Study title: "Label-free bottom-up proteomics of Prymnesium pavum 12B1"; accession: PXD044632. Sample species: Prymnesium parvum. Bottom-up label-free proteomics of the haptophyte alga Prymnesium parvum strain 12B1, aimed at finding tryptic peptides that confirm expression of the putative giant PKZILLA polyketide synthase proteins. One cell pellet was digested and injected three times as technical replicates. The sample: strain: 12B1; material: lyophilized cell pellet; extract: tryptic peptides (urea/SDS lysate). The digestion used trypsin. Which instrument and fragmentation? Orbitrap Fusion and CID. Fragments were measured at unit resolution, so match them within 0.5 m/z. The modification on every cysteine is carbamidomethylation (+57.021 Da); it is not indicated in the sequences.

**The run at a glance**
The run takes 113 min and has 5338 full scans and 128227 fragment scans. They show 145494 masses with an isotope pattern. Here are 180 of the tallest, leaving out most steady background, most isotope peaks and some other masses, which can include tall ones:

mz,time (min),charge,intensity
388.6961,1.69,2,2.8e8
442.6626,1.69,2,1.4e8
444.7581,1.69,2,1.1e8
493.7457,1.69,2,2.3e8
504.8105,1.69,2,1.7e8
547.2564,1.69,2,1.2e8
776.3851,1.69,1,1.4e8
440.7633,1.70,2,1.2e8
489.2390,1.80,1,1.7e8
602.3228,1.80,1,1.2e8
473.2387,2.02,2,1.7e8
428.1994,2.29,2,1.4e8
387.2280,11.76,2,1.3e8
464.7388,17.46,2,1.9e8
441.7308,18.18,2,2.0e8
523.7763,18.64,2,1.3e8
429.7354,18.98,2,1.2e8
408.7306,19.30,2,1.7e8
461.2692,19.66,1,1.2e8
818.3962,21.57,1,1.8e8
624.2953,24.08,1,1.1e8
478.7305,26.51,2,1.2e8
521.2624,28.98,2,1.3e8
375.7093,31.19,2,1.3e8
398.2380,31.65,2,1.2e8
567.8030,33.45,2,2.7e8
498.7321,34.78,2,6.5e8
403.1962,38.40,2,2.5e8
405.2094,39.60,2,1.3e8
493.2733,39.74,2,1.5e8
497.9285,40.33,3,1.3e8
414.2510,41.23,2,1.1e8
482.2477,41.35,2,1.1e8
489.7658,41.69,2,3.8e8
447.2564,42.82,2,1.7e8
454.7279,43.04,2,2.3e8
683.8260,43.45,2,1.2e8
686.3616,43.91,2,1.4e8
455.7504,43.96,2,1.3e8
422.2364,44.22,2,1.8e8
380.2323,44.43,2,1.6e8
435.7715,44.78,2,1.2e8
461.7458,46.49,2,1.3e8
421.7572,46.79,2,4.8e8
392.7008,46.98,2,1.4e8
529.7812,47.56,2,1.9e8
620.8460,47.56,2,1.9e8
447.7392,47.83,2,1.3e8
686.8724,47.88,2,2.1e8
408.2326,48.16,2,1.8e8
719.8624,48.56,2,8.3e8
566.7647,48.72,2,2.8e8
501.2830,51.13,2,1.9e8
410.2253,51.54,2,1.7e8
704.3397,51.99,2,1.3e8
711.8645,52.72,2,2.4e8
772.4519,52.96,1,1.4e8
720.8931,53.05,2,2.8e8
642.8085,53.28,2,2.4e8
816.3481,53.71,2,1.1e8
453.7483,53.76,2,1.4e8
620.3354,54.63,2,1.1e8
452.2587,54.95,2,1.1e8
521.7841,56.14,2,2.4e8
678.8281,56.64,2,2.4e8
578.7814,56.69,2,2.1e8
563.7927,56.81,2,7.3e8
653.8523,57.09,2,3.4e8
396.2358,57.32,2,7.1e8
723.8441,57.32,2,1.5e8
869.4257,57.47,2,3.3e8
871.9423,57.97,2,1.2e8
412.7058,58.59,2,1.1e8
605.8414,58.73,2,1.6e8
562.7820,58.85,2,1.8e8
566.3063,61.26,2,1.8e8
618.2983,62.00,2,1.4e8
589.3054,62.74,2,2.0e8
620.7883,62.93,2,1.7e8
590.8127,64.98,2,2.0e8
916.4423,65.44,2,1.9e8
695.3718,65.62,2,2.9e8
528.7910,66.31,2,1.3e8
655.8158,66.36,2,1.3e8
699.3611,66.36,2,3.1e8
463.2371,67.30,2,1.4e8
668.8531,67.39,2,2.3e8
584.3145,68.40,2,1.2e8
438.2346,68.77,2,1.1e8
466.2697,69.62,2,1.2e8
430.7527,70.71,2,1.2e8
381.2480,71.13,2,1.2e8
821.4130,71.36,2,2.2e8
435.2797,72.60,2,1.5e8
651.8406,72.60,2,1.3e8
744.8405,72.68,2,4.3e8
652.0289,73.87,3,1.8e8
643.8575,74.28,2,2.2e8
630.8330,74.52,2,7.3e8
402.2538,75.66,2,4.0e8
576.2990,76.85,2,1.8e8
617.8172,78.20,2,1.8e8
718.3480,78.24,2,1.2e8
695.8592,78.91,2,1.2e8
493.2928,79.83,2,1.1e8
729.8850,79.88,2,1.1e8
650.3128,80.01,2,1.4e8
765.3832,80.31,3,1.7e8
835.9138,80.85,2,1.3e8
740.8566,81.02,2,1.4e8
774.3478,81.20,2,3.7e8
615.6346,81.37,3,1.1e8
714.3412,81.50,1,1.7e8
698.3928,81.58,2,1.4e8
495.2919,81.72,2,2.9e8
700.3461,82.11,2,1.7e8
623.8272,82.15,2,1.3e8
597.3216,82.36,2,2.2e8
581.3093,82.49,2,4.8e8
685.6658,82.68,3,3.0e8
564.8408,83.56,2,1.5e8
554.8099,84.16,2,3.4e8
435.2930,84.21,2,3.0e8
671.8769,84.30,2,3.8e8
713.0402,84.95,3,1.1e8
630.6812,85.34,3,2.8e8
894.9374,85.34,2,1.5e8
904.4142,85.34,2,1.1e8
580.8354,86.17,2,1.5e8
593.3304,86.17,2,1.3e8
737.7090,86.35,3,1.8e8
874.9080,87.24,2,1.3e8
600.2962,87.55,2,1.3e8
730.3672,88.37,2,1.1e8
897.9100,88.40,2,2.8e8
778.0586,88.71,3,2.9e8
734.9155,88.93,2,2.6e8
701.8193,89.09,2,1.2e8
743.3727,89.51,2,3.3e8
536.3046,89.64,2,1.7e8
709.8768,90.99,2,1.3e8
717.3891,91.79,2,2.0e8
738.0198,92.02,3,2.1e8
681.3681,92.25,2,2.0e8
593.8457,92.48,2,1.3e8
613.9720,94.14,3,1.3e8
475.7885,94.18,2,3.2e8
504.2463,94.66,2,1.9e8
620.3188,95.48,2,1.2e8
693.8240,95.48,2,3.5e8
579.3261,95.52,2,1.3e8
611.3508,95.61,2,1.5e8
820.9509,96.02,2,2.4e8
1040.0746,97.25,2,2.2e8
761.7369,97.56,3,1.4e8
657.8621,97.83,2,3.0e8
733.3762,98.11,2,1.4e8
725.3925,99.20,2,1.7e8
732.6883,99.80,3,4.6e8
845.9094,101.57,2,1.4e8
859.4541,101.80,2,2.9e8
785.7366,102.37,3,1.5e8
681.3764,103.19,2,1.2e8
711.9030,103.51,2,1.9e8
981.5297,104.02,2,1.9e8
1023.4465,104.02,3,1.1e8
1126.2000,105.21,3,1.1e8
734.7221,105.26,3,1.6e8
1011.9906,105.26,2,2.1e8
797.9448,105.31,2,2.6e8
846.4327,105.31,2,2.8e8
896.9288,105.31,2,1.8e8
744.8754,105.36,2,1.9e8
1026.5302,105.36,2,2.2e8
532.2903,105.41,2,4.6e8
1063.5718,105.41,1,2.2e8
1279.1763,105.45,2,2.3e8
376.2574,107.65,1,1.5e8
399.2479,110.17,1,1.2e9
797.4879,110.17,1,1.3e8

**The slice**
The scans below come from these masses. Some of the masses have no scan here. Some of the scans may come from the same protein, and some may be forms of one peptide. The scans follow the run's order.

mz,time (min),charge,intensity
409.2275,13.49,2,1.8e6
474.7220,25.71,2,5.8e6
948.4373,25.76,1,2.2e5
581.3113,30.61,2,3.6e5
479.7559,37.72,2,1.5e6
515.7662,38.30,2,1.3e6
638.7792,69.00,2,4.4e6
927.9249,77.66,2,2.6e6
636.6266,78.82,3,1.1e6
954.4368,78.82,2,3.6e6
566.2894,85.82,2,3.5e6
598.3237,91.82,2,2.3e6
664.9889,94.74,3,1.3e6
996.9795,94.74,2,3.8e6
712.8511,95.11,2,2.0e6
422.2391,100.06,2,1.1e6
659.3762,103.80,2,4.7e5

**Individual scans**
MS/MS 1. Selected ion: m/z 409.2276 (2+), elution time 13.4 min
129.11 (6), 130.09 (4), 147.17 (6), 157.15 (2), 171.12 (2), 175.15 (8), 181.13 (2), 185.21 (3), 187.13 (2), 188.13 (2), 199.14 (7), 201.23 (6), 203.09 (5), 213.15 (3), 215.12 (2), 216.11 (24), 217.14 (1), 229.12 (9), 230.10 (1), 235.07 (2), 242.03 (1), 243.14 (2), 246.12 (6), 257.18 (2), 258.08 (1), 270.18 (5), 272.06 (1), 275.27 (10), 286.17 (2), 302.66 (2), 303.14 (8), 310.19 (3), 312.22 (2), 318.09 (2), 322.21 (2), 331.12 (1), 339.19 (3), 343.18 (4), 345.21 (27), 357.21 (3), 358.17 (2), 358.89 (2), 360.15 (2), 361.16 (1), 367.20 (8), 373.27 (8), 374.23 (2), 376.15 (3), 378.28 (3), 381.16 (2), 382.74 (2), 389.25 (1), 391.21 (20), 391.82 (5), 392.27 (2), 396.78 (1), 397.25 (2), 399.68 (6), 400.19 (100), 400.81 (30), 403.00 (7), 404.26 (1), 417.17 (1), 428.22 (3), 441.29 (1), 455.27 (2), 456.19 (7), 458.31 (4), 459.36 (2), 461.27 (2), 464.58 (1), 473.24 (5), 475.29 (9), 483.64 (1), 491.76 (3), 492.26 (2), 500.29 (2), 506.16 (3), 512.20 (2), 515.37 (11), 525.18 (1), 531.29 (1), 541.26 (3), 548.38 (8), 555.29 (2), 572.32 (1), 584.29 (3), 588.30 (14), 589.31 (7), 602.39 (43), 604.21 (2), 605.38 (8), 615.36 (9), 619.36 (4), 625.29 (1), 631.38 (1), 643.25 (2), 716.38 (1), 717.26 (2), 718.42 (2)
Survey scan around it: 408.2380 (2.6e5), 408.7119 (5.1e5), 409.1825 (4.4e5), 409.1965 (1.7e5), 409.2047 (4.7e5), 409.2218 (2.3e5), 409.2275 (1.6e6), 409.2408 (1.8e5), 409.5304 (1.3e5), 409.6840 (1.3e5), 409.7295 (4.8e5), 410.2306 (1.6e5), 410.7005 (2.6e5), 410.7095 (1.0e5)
Marked peaks: 175.15 -> y1 +R, 246.12 -> y2 +A, 345.21 -> y3 +V, 458.31 -> y4 +I, 515.37 -> y5 +G, 602.39 -> y6 +S, 216.11 -> b2 +TN, 303.14 -> b3 +S, 473.24 -> b5 +GI, 643.25 -> b7 +VA, 229.12 -> y2-NH3, 199.14 -> b2-NH3, 343.18 -> b4-NH3, 455.27 -> b5-H2O, 456.19 -> b5-NH3, 275.27 -> a3, 615.36 -> a7, 400.19 -> parent-H2O²⁺
Peptide: TNSGIVAR (99%)

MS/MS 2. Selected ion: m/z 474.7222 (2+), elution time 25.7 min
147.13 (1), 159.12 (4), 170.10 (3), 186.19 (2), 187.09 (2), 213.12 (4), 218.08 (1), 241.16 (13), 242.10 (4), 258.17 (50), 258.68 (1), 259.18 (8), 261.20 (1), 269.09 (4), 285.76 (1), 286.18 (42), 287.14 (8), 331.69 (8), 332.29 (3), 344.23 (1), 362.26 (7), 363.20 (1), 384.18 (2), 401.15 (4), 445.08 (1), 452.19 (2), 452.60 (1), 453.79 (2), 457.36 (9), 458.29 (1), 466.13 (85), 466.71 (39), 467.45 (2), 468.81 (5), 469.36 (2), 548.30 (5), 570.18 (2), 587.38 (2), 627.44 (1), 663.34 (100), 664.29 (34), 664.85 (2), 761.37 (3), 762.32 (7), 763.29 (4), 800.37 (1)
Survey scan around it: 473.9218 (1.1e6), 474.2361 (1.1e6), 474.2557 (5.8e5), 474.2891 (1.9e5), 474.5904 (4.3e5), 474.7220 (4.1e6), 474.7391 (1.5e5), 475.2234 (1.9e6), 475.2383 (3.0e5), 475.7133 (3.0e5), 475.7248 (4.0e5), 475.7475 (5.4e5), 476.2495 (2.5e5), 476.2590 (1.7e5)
Marked peaks: 147.13 -> y1 +K, 362.26 -> y4 +GSA, 548.30 -> y6 +AD, 663.34 -> y7 +D, 332.29 -> y7²⁺, 762.32 -> y8 +V, 286.18 -> b2 +WV, 401.15 -> b3 +D, 587.38 -> b5 +AD, 258.17 -> a2, 466.13 -> parent-H2O²⁺, 363.20 -> y4 M+1, 664.29 -> y7 M+1, 763.29 -> y8 M+1
Peptide: WVDADGSAK (99%)

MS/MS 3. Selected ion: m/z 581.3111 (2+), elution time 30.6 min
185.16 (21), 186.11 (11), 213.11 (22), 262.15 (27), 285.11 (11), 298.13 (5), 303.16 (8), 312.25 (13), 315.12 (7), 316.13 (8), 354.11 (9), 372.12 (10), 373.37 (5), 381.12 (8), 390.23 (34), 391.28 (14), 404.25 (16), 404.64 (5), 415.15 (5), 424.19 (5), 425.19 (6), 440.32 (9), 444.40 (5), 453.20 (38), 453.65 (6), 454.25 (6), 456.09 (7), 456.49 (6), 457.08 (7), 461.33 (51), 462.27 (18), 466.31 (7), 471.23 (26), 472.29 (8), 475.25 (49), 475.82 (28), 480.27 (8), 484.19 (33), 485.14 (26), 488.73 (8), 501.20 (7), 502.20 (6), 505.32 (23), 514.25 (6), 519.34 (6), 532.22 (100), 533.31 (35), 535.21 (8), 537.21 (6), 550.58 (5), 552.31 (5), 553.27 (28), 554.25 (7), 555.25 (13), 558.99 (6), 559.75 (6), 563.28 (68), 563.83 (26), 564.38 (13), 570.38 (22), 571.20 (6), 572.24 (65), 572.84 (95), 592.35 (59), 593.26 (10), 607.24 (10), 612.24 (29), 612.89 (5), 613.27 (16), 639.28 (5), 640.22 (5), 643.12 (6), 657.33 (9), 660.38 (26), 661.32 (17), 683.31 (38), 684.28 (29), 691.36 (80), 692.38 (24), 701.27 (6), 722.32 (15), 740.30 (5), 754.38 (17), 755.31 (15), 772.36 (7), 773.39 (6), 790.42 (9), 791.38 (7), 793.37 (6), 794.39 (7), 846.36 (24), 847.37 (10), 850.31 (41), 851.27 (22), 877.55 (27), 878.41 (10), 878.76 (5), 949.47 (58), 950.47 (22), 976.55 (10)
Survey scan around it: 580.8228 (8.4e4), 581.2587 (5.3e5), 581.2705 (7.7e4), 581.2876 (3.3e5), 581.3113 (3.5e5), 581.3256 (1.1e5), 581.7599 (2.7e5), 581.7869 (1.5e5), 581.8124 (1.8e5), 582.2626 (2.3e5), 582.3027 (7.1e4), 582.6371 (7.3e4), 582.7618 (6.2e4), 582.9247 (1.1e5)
Marked peaks: 303.16 -> y2 +QR, 404.25 -> y3 +T, 505.32 -> y4 +T, 592.35 -> y5 +S, 691.36 -> y6 +V, 790.42 -> y7 +V, 877.55 -> y8 +S, 976.55 -> y9 +V, 285.11 -> b3 +ANV, 372.12 -> b4 +S, 471.23 -> b5 +V, 570.38 -> b6 +V, 657.33 -> b7 +S, 772.36 -> y7-H2O, 354.11 -> b4-H2O, 453.20 -> b5-H2O, 552.31 -> b6-H2O, 553.27 -> b6-NH3, 639.28 -> b7-H2O, 572.24 -> parent-H2O²⁺, 472.29 -> b5 M+1, 554.25 -> b6-NH3 M+1, 571.20 -> b6 M+1, 593.26 -> y5 M+1, 692.38 -> y6 M+1, 878.41 -> y8 M+1
Peptide: ANVSVVSTTQR (99%)

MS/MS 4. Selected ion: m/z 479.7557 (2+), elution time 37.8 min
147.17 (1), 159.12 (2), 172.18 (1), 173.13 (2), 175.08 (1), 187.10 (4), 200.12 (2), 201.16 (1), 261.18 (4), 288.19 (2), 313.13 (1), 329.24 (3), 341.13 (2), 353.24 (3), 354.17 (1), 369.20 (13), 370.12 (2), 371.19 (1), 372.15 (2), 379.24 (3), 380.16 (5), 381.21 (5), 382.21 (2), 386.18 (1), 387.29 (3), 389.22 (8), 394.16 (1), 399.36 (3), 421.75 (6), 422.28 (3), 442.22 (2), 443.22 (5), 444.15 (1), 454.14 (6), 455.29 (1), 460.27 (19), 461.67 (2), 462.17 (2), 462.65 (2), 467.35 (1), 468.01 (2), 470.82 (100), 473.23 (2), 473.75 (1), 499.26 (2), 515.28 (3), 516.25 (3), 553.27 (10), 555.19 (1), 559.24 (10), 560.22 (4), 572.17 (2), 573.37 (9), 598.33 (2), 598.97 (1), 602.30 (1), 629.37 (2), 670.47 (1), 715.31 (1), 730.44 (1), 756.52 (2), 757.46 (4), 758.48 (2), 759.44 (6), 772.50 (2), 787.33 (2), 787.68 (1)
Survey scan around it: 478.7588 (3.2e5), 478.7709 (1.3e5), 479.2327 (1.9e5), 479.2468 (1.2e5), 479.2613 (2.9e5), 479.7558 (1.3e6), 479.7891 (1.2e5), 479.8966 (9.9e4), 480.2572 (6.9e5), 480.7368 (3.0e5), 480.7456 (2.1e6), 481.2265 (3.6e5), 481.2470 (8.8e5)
Marked peaks: 261.18 -> y2 +NK, 389.22 -> y3 +Q, 460.27 -> y4 +A, 573.37 -> y5 +L, 759.44 -> y6 +W, 200.12 -> b2 +QA, 442.22 -> y4-H2O, 443.22 -> y4-NH3, 369.20 -> b3-NH3, 553.27 -> b5-NH3, 470.82 -> parent-H2O²⁺, 159.12 -> Imm-W, 370.12 -> b3-NH3 M+1, 444.15 -> y4-NH3 M+1
Peptide: QAWLAQNK (99%)

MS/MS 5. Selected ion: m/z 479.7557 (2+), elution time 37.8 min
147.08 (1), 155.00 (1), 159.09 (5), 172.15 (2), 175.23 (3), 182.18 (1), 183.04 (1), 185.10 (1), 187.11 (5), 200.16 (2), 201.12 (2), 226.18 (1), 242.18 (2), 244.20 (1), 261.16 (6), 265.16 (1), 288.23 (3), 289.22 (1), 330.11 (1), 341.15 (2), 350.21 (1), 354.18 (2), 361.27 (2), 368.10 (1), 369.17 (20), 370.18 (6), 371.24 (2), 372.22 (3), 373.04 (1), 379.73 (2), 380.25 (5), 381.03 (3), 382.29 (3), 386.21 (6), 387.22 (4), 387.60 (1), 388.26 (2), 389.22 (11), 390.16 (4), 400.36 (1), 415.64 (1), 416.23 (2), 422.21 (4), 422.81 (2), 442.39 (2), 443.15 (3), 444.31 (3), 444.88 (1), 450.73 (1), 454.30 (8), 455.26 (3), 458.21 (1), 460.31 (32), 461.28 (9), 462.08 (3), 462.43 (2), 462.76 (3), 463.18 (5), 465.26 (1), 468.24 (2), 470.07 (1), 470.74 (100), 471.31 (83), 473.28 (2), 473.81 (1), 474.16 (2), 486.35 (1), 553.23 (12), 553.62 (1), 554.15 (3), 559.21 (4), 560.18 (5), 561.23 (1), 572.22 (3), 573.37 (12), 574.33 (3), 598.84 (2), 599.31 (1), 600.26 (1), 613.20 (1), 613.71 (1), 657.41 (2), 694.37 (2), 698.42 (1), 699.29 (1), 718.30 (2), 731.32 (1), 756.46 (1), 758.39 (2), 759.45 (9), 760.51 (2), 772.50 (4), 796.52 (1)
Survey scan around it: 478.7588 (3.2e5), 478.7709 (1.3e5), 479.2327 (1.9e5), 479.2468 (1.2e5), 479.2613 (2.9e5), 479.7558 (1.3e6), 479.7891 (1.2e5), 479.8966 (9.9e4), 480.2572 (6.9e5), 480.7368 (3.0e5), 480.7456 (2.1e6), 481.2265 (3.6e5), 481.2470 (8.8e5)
Same precursor as scan 4 and at about the same time. Recurring here: that scan's b2, y2, y3, y4, y5 and y6.
Marked peaks: 261.16 -> y2 +NK, 389.22 -> y3 +Q, 460.31 -> y4 +A, 573.37 -> y5 +L, 759.45 -> y6 +W, 380.25 -> y6²⁺, 200.16 -> b2 +QA, 386.21 -> b3 +W, 372.22 -> y3-NH3, 369.17 -> b3-NH3, 553.23 -> b5-NH3, 470.74 -> parent-H2O²⁺, 159.09 -> Imm-W, 370.18 -> b3-NH3 M+1, 390.16 -> y3 M+1, 461.28 -> y4 M+1, 574.33 -> y5 M+1, 760.51 -> y6 M+1
Peptide: QAWLAQNK (99%)

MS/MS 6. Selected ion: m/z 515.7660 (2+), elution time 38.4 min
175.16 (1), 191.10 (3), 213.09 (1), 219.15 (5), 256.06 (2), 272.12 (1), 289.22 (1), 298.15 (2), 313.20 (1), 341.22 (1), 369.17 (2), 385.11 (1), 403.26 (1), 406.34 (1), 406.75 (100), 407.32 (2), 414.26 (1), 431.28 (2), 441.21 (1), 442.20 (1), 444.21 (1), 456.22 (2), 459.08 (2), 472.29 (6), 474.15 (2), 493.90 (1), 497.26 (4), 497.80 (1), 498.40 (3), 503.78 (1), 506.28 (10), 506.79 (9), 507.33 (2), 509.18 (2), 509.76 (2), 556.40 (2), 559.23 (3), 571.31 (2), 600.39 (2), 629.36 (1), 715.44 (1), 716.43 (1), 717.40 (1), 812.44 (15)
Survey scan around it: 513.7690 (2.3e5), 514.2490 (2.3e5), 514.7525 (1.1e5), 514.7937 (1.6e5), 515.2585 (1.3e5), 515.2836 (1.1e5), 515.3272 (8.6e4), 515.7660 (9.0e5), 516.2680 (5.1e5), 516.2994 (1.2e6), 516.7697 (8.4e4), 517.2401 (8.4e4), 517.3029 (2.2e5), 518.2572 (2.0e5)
Marked peaks: 472.29 -> y4, 600.39 -> y5 +Q, 812.44 -> y7 +PD, 406.75 -> y7²⁺, 219.15 -> b2 +FA, 559.23 -> b5 +PDQ, 191.10 -> a2, 506.28 -> parent-H2O²⁺
Peptide: FAPDQPTVR (95%)

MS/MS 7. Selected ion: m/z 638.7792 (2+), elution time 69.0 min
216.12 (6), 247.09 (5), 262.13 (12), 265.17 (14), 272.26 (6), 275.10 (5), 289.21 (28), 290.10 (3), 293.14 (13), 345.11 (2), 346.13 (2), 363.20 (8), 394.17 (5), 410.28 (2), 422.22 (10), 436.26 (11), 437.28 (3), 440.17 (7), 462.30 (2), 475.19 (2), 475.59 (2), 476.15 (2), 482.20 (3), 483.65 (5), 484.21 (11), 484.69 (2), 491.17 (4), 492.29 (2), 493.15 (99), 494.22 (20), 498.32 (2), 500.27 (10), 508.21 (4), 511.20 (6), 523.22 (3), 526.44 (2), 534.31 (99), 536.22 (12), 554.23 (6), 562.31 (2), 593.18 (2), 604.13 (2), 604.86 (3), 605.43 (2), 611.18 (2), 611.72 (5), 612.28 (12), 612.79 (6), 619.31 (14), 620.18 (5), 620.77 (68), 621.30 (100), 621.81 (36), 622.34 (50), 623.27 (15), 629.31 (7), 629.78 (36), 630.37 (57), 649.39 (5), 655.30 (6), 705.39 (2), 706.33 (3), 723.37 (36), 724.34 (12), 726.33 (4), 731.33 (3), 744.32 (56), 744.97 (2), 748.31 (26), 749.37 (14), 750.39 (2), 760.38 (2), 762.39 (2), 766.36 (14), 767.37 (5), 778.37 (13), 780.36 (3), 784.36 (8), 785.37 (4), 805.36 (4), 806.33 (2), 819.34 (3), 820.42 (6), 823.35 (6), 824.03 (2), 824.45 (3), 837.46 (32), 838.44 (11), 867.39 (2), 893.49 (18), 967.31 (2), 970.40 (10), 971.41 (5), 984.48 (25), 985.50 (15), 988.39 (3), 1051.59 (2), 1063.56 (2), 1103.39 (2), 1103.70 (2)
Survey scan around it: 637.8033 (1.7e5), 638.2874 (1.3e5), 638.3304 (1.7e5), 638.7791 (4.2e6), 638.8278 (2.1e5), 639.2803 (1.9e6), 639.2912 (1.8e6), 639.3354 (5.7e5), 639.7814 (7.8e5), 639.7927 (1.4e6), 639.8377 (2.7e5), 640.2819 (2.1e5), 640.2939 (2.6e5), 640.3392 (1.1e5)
Marked peaks: 289.21 -> y2 +NR, 436.26 -> y3 +F, 622.34 -> y5 +EG, 723.37 -> y6 +T, 837.46 -> y7 +N, 984.48 -> y8 +F, 293.14 -> b2 +EY, 440.17 -> b3 +F, 554.23 -> b4 +N, 655.30 -> b5 +T, 784.36 -> b6 +E, 988.39 -> b8 +GF, 705.39 -> y6-H2O, 706.33 -> y6-NH3, 819.34 -> y7-H2O, 820.42 -> y7-NH3, 275.10 -> b2-H2O, 422.22 -> b3-H2O, 536.22 -> b4-H2O, 766.36 -> b6-H2O, 823.35 -> b7-H2O, 970.40 -> b8-H2O, 265.17 -> a2, 493.15 -> y4 or y8²⁺, 629.78 -> parent-H2O²⁺, 437.28 -> y3 M+1, 623.27 -> y5 M+1, 724.34 -> y6 M+1, 785.37 -> b6 M+1, 838.44 -> y7 M+1, 985.50 -> y8 M+1
Peptide: EYFNTEGFNR (99%)

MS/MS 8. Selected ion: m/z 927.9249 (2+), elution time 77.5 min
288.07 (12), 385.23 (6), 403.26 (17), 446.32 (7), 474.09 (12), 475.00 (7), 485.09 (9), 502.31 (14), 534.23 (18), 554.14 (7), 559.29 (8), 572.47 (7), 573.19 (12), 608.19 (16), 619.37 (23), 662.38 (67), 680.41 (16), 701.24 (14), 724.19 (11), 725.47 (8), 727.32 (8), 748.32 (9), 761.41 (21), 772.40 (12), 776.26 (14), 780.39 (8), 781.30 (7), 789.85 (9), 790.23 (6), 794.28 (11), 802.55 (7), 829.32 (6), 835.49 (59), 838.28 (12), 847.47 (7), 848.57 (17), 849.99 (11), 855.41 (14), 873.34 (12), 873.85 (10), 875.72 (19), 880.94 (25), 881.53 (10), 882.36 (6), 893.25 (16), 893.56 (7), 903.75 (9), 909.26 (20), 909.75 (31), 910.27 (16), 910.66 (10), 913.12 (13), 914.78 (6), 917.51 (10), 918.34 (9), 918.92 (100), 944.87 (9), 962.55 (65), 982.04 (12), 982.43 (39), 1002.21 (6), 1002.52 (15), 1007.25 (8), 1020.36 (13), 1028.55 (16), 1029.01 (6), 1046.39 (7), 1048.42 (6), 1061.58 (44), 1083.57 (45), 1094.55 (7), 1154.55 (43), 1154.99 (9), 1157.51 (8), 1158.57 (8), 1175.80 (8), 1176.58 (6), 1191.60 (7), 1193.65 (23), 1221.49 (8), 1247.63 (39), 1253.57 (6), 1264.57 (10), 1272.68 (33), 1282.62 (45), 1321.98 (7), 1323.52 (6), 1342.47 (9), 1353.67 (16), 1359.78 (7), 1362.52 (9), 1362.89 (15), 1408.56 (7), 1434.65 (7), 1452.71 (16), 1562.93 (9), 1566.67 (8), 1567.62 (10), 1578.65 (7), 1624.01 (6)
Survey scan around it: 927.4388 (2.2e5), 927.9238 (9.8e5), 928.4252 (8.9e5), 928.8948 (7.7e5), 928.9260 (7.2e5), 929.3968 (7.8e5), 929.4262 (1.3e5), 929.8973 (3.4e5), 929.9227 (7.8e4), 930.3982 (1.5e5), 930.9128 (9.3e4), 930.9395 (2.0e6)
Marked peaks: 403.26 -> y3 +DIR, 534.23 -> y4 +M, 662.38 -> y5 +Q, 761.41 -> y6 +V, 848.57 -> y7 +S, 962.55 -> y8 +N, 1061.58 -> y9 +V, 1247.63 -> y11 +GE, 1362.52 -> y12 +D, 1578.65 -> y14 +SE, 789.85 -> y14²⁺, 608.19 -> b5, 794.28 -> b7 +GE, 893.56 -> b8 +V, 1094.55 -> b10 +NS, 1193.65 -> b11 +V, 1452.71 -> b13 +QM, 1567.62 -> b14 +D, 385.23 -> y3-H2O, 776.26 -> b7-H2O, 1434.65 -> b13-H2O, 918.92 -> parent-H2O²⁺
Peptide: IYSEDGEVNSVQMDIR (99%)

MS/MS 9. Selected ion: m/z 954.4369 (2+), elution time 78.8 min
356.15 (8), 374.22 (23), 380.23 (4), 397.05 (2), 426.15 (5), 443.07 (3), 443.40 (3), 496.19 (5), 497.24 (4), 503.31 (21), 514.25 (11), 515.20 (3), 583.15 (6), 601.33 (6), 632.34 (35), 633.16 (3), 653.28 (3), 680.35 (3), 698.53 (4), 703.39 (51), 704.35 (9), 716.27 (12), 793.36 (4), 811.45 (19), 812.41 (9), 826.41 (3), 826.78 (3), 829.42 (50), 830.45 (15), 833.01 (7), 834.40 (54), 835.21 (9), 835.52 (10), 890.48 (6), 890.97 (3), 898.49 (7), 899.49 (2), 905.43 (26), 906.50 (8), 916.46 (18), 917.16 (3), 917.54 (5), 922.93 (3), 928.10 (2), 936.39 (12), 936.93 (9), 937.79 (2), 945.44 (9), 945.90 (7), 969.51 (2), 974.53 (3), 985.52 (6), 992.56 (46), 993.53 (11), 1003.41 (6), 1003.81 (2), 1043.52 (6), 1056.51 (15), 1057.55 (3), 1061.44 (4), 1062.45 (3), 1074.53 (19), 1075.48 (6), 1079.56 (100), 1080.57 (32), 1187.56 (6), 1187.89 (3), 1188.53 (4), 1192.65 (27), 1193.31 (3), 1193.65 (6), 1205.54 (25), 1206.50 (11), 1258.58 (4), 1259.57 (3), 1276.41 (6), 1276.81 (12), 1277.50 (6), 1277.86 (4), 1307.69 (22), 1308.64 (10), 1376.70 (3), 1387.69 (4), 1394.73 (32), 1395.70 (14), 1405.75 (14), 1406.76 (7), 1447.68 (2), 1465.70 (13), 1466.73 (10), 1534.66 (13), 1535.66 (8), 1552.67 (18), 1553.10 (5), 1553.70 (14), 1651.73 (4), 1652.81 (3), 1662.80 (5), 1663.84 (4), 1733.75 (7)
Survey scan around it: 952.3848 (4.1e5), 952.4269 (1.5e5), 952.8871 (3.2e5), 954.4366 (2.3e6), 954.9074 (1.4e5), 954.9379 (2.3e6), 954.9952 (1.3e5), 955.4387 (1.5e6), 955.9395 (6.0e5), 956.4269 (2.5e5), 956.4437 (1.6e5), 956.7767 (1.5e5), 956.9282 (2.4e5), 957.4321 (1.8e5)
Marked peaks: 374.22 -> y4, 503.31 -> y5 +E, 632.34 -> y6 +E, 703.39 -> y7 +A, 834.40 -> y8 +M, 905.43 -> y9 +A, 992.56 -> y10 +S, 1079.56 -> y11 +S, 1192.65 -> y12 +I, 1307.69 -> y13 +D, 1394.73 -> y14 +S, 1465.70 -> y15 +A, 1552.67 -> y16 +S, 1651.73 -> y17 +V, 826.41 -> y17²⁺, 890.48 -> y18²⁺ +Q, 443.40 -> b5, 514.25 -> b6 +A, 601.33 -> b7 +S, 716.27 -> b8 +D, 829.42 -> b9 +I, 916.46 -> b10 +S, 1003.41 -> b11 +S, 1074.53 -> b12 +A, 1205.54 -> b13 +M, 1405.75 -> b15 +AE, 1534.66 -> b16 +E, 1662.80 -> b18 +GA, 1733.75 -> b19 +A, 974.53 -> y10-H2O, 1061.44 -> y11-H2O, 1376.70 -> y14-H2O, 1447.68 -> y15-H2O, 426.15 -> b5-NH3, 496.19 -> b6-H2O, 811.45 -> b9-H2O, 898.49 -> b10-H2O, 985.52 -> b11-H2O, 1056.51 -> b12-H2O, 1187.56 -> b13-H2O, 1258.58 -> b14-H2O, 1387.69 -> b15-H2O, 945.44 -> parent-H2O²⁺, 515.20 -> b6 M+1, 633.16 -> y6 M+1, 704.35 -> y7 M+1, 830.45 -> b9 M+1, 835.21 -> y8 M+1, 906.50 -> y9 M+1, 993.53 -> y10 M+1, 1075.48 -> b12 M+1, 1080.57 -> y11 M+1, 1206.50 -> b13 M+1, 1308.64 -> y13 M+1, 1395.70 -> y14 M+1, 1406.76 -> b15 M+1, 1466.73 -> y15 M+1, 1652.81 -> y17 M+1, 1663.84 -> b18 M+1
Peptide: GAQVSASDISSAMAEEGAAR (99%)

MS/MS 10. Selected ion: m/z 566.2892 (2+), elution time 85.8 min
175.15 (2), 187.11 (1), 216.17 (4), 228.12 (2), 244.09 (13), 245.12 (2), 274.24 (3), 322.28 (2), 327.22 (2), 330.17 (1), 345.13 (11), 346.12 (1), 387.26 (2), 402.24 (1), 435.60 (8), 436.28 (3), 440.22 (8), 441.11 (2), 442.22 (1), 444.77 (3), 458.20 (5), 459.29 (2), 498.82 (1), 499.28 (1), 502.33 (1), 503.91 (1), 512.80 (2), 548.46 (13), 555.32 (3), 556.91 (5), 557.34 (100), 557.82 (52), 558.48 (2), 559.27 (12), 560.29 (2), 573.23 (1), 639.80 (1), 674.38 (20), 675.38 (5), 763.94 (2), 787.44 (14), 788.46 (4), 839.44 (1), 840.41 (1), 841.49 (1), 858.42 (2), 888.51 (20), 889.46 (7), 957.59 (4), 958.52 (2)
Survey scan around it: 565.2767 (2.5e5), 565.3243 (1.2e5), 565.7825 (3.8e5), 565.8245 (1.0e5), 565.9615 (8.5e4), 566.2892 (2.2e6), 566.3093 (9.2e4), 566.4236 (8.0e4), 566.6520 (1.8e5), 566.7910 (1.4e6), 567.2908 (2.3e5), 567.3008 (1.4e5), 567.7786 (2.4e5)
Marked peaks: 175.15 -> y1 +R, 274.24 -> y2 +V, 387.26 -> y3 +L, 502.33 -> y4 +D, 559.27 -> y5 +G, 674.38 -> y6 +D, 787.44 -> y7 +I, 888.51 -> y8 +T, 444.77 -> y8²⁺, 244.09 -> b2 +GW, 345.13 -> b3 +T, 458.20 -> b4 +I, 858.42 -> b8, 957.59 -> b9 +V, 440.22 -> b4-H2O, 555.32 -> b5-H2O, 216.17 -> a2, 557.34 -> parent-H2O²⁺, 441.11 -> b4-H2O M+1, 459.29 -> b4 M+1, 560.29 -> y5 M+1, 675.38 -> y6 M+1, 788.46 -> y7 M+1, 889.46 -> y8 M+1, 958.52 -> b9 M+1
Peptide: GWTIDGDLVR (99%)

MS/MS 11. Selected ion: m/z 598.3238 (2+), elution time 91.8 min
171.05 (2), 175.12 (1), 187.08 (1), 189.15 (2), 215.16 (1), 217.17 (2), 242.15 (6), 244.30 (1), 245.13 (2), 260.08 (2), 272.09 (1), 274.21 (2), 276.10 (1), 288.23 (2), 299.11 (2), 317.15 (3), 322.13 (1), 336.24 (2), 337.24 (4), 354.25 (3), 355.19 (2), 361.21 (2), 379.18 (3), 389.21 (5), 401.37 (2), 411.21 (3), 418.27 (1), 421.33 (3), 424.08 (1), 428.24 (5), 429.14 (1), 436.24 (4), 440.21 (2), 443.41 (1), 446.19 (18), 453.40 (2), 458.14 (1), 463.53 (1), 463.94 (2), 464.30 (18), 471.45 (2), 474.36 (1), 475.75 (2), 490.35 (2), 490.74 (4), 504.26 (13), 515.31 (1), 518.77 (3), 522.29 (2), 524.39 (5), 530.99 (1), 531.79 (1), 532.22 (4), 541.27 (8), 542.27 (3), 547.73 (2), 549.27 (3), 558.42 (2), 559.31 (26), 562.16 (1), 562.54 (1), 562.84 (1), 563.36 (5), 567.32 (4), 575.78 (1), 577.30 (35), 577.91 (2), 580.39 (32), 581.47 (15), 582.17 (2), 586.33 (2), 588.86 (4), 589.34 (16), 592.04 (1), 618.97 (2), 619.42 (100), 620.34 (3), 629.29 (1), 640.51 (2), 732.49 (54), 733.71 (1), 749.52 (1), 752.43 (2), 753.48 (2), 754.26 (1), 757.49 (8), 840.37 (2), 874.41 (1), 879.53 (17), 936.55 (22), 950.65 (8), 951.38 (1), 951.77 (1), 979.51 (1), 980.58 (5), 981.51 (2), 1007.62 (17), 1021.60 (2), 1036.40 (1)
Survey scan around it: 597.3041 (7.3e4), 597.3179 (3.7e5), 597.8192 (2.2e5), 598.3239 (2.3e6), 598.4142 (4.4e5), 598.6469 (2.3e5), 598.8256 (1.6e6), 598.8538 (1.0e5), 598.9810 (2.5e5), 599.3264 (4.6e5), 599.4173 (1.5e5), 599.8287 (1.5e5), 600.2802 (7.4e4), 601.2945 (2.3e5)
Marked peaks: 274.21 -> y2 +VR, 421.33 -> y3 +F, 619.42 -> y5 +PT, 732.49 -> y6 +L, 879.53 -> y7 +F, 936.55 -> y8 +G, 1007.62 -> y9 +A, 189.15 -> b2 +TS, 260.08 -> b3 +A, 317.15 -> b4 +G, 464.30 -> b5 +F, 577.30 -> b6 +L, 1021.60 -> b10, 242.15 -> b3-H2O, 299.11 -> b4-H2O, 446.19 -> b5-H2O, 559.31 -> b6-H2O, 757.49 -> b8-H2O, 436.24 -> a5, 504.26 -> y9²⁺ or y4-H2O, 589.34 -> parent-H2O²⁺, 620.34 -> y5 M+1
Peptide: TSAGFLPTFVR (99%)

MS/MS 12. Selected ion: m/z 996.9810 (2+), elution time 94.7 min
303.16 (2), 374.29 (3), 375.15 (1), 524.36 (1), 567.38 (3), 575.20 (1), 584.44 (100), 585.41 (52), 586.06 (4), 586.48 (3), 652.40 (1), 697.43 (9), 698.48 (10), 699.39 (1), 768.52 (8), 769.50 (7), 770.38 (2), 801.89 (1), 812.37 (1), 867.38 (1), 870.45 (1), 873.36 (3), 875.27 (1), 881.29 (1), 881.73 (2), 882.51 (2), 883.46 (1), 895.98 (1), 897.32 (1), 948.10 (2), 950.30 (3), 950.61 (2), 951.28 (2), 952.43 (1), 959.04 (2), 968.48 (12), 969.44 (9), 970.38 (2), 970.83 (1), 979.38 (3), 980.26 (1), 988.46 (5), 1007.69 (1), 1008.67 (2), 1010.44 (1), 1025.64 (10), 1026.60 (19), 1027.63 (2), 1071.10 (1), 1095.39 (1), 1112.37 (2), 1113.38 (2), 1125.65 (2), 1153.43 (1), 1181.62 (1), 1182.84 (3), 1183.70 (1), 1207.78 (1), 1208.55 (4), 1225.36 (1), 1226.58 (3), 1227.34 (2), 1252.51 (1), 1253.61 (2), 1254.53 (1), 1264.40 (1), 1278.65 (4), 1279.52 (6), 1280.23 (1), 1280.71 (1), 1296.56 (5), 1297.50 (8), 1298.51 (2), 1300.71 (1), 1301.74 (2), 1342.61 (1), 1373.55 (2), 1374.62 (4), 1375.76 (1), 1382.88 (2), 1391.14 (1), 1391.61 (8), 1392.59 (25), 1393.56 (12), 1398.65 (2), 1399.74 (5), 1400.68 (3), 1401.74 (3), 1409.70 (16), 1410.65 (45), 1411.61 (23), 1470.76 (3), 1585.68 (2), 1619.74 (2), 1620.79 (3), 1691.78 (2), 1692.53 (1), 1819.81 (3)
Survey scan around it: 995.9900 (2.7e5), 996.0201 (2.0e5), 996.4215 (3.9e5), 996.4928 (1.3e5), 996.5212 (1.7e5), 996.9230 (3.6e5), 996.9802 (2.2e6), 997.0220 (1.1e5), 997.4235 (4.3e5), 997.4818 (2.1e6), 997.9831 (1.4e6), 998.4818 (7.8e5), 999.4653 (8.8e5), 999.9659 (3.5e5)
Marked peaks: 374.29 -> y3 +AQR, 584.44 -> y5 +PL, 697.43 -> y6 +I, 768.52 -> y7 +A, 881.73 -> y8 +L, 1025.64 -> y10 +GS, 968.48 -> b9, 1296.56 -> b13, 1409.70 -> b14 +I, 950.30 -> b9-H2O, 1208.55 -> b12-NH3, 1278.65 -> b13-H2O, 1279.52 -> b13-NH3, 1391.61 -> b14-H2O, 1392.59 -> b14-NH3, 375.15 -> y3 M+1, 585.41 -> y5 M+1, 969.44 -> b9 M+1, 1393.56 -> b14-NH3 M+1
Peptide: TFCDAGCGVGSLAIPLAQR (99%)

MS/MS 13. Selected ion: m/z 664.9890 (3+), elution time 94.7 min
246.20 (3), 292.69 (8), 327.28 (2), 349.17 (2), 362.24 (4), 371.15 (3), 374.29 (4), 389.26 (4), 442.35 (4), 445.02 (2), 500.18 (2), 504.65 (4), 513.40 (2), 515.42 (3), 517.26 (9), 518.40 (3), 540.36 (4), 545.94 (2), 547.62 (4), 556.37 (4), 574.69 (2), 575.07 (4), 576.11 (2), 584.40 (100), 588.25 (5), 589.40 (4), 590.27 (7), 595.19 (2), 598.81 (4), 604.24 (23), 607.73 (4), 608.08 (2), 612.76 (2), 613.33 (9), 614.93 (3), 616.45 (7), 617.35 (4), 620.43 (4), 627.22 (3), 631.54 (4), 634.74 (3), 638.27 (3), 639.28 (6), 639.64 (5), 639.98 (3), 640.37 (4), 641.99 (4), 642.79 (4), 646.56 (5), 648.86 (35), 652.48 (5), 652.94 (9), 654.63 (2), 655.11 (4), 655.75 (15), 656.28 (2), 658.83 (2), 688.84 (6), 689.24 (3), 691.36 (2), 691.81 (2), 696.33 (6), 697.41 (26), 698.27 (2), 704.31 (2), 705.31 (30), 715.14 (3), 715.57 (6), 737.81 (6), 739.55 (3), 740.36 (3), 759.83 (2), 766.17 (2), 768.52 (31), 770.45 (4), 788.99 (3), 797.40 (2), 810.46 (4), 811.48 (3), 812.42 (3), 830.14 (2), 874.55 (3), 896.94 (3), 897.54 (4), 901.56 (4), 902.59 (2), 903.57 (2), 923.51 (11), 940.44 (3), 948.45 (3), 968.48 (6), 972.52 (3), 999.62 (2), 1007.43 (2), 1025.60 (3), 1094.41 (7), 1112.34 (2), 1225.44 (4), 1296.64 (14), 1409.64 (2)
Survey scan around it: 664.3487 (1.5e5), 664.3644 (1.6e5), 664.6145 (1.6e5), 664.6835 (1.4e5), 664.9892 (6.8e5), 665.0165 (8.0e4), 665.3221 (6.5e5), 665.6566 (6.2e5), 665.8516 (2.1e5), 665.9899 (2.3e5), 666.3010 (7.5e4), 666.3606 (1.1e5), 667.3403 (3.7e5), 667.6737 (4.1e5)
The same neutral mass as scan 12, in a different charge state and at about the same time. Shared peaks include scan 12's b13, b14, y3, y5, y6 and y7.
Marked peaks: 374.29 -> y3 +AQR, 584.40 -> y5 +PL, 697.41 -> y6 +I, 768.52 -> y7 +A, 595.19 -> b5, 812.42 -> b7 +GC, 1112.34 -> b11, 1225.44 -> b12 +L, 613.33 -> b12²⁺, 1296.64 -> b13 +A, 648.86 -> b13²⁺, 1409.64 -> b14 +I, 705.31 -> b14²⁺, 604.24 -> b12-H2O²⁺, 698.27 -> y6 M+1
Peptide: TFCDAGCGVGSLAIPLAQR (98%)

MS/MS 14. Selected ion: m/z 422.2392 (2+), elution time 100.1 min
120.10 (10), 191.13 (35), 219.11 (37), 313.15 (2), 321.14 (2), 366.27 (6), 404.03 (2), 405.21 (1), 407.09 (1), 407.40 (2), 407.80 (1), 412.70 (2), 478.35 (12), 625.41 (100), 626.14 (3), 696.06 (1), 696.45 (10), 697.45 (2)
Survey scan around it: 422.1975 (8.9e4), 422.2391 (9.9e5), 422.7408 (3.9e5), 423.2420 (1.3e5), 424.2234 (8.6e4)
Marked peaks: 407.40 -> y3 +FLK, 478.35 -> y4 +A, 625.41 -> y5 +F, 696.45 -> y6 +A, 219.11 -> b2 +FA, 366.27 -> b3 +F, 697.45 -> b6 +AFL, 191.13 -> a2
Peptide: FAFAFLK (99%)

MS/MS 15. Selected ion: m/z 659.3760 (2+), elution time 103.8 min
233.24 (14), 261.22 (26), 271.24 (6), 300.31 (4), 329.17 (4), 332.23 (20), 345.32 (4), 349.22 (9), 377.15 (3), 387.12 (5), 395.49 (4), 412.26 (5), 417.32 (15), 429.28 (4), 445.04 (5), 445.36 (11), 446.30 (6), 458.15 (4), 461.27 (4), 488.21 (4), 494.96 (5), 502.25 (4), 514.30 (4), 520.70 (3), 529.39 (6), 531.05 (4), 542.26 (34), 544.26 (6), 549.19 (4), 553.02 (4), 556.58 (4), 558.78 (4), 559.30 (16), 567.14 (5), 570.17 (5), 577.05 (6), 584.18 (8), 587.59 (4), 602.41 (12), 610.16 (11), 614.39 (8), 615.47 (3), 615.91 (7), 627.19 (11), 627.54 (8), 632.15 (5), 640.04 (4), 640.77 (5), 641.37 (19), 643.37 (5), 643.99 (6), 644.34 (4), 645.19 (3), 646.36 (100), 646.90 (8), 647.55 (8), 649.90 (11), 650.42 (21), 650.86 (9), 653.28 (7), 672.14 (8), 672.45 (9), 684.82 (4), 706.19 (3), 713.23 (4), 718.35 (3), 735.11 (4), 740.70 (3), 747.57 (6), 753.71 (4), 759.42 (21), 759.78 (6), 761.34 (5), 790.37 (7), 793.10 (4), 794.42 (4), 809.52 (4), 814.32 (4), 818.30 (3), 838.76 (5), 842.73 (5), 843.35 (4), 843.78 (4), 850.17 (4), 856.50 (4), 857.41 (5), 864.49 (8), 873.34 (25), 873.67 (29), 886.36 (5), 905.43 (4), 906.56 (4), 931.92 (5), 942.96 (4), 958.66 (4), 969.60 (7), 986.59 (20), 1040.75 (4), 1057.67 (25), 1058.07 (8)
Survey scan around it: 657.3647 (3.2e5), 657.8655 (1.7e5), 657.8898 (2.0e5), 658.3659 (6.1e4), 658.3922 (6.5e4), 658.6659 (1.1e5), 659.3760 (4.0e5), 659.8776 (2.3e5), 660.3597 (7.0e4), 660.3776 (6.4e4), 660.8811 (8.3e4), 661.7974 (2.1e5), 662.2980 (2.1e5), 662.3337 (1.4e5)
Marked peaks: 349.22 -> y3 +SSR, 646.36 -> y6 +PSL, 759.42 -> y7 +L, 986.59 -> y9 +LN, 1057.67 -> y10 +A, 261.22 -> b2 +FL, 332.23 -> b3 +A, 445.36 -> b4 +L, 559.30 -> b5 +N, 672.45 -> b6 +L, 542.26 -> b5-NH3, 233.24 -> a2, 417.32 -> a4, 650.42 -> parent-H2O²⁺
Peptide: FLALNLPSLSSR (99%)

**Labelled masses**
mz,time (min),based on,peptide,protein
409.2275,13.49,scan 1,TNSGIVAR,Eukaryotic translation initiation factor 3 subunit K (A0AB34J9A0)
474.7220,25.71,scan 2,WVDADGSAK,Magnesium-protoporphyrin IX methyltransferase C-terminal domain-containing protein (A0AB34J4K5)
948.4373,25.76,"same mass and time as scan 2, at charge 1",WVDADGSAK,Magnesium-protoporphyrin IX methyltransferase C-terminal domain-containing protein (A0AB34J4K5)
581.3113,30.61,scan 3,ANVSVVSTTQR,Association with the SNF1 complex (ASC) domain-containing protein (A0AB34IDC8)
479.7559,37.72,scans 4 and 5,QAWLAQNK,(S)-ureidoglycine aminohydrolase cupin domain-containing protein (A0AB34IVD6)
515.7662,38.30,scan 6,FAPDQPTVR,Association with the SNF1 complex (ASC) domain-containing protein (A0AB34IDC8)
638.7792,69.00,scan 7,EYFNTEGFNR,Magnesium-protoporphyrin IX methyltransferase C-terminal domain-containing protein (A0AB34J4K5)
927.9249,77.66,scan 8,IYSEDGEVNSVQMDIR,Magnesium-protoporphyrin IX methyltransferase C-terminal domain-containing protein (A0AB34J4K5)
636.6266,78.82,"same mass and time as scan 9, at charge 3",GAQVSASDISSAMAEEGAAR,Magnesium-protoporphyrin IX methyltransferase C-terminal domain-containing protein (A0AB34J4K5)
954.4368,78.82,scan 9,GAQVSASDISSAMAEEGAAR,Magnesium-protoporphyrin IX methyltransferase C-terminal domain-containing protein (A0AB34J4K5)
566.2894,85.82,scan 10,GWTIDGDLVR,Eukaryotic translation initiation factor 3 subunit K (A0AB34J9A0)
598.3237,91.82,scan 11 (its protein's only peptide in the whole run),TSAGFLPTFVR,Uncharacterized protein (A0AB34JKY6) (rests on one peptide)
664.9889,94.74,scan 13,TFCDAGCGVGSLAIPLAQR,Magnesium-protoporphyrin IX methyltransferase C-terminal domain-containing protein (A0AB34J4K5)
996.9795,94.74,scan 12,TFCDAGCGVGSLAIPLAQR,Magnesium-protoporphyrin IX methyltransferase C-terminal domain-containing protein (A0AB34J4K5)
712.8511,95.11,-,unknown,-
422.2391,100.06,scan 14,FAFAFLK,EndoU domain-containing protein (A0AB34J234)
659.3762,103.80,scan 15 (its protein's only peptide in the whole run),FLALNLPSLSSR,Calmodulin (A0AB34J840) (rests on one peptide)

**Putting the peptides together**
- Scans 1 and 10: 2 peptides of Eukaryotic translation initiation factor 3 subunit K (AB1Y20_002051, A0AB34J9A0). These scans cover residues 58-65 and 175-184 of its 218 residues.
- Scans 2, 7, 8, 9, 12 and 13: 5 peptides of Magnesium-protoporphyrin IX methyltransferase C-terminal domain-containing protein (AB1Y20_005546, A0AB34J4K5). These scans cover residues 58-67, 71-86, 99-107 and 111-149 of its 274 residues.
- Scans 3 and 6: 2 peptides of Association with the SNF1 complex (ASC) domain-containing protein (AB1Y20_016648, A0AB34IDC8). These scans cover residues 94-102 and 198-208 of its 333 residues.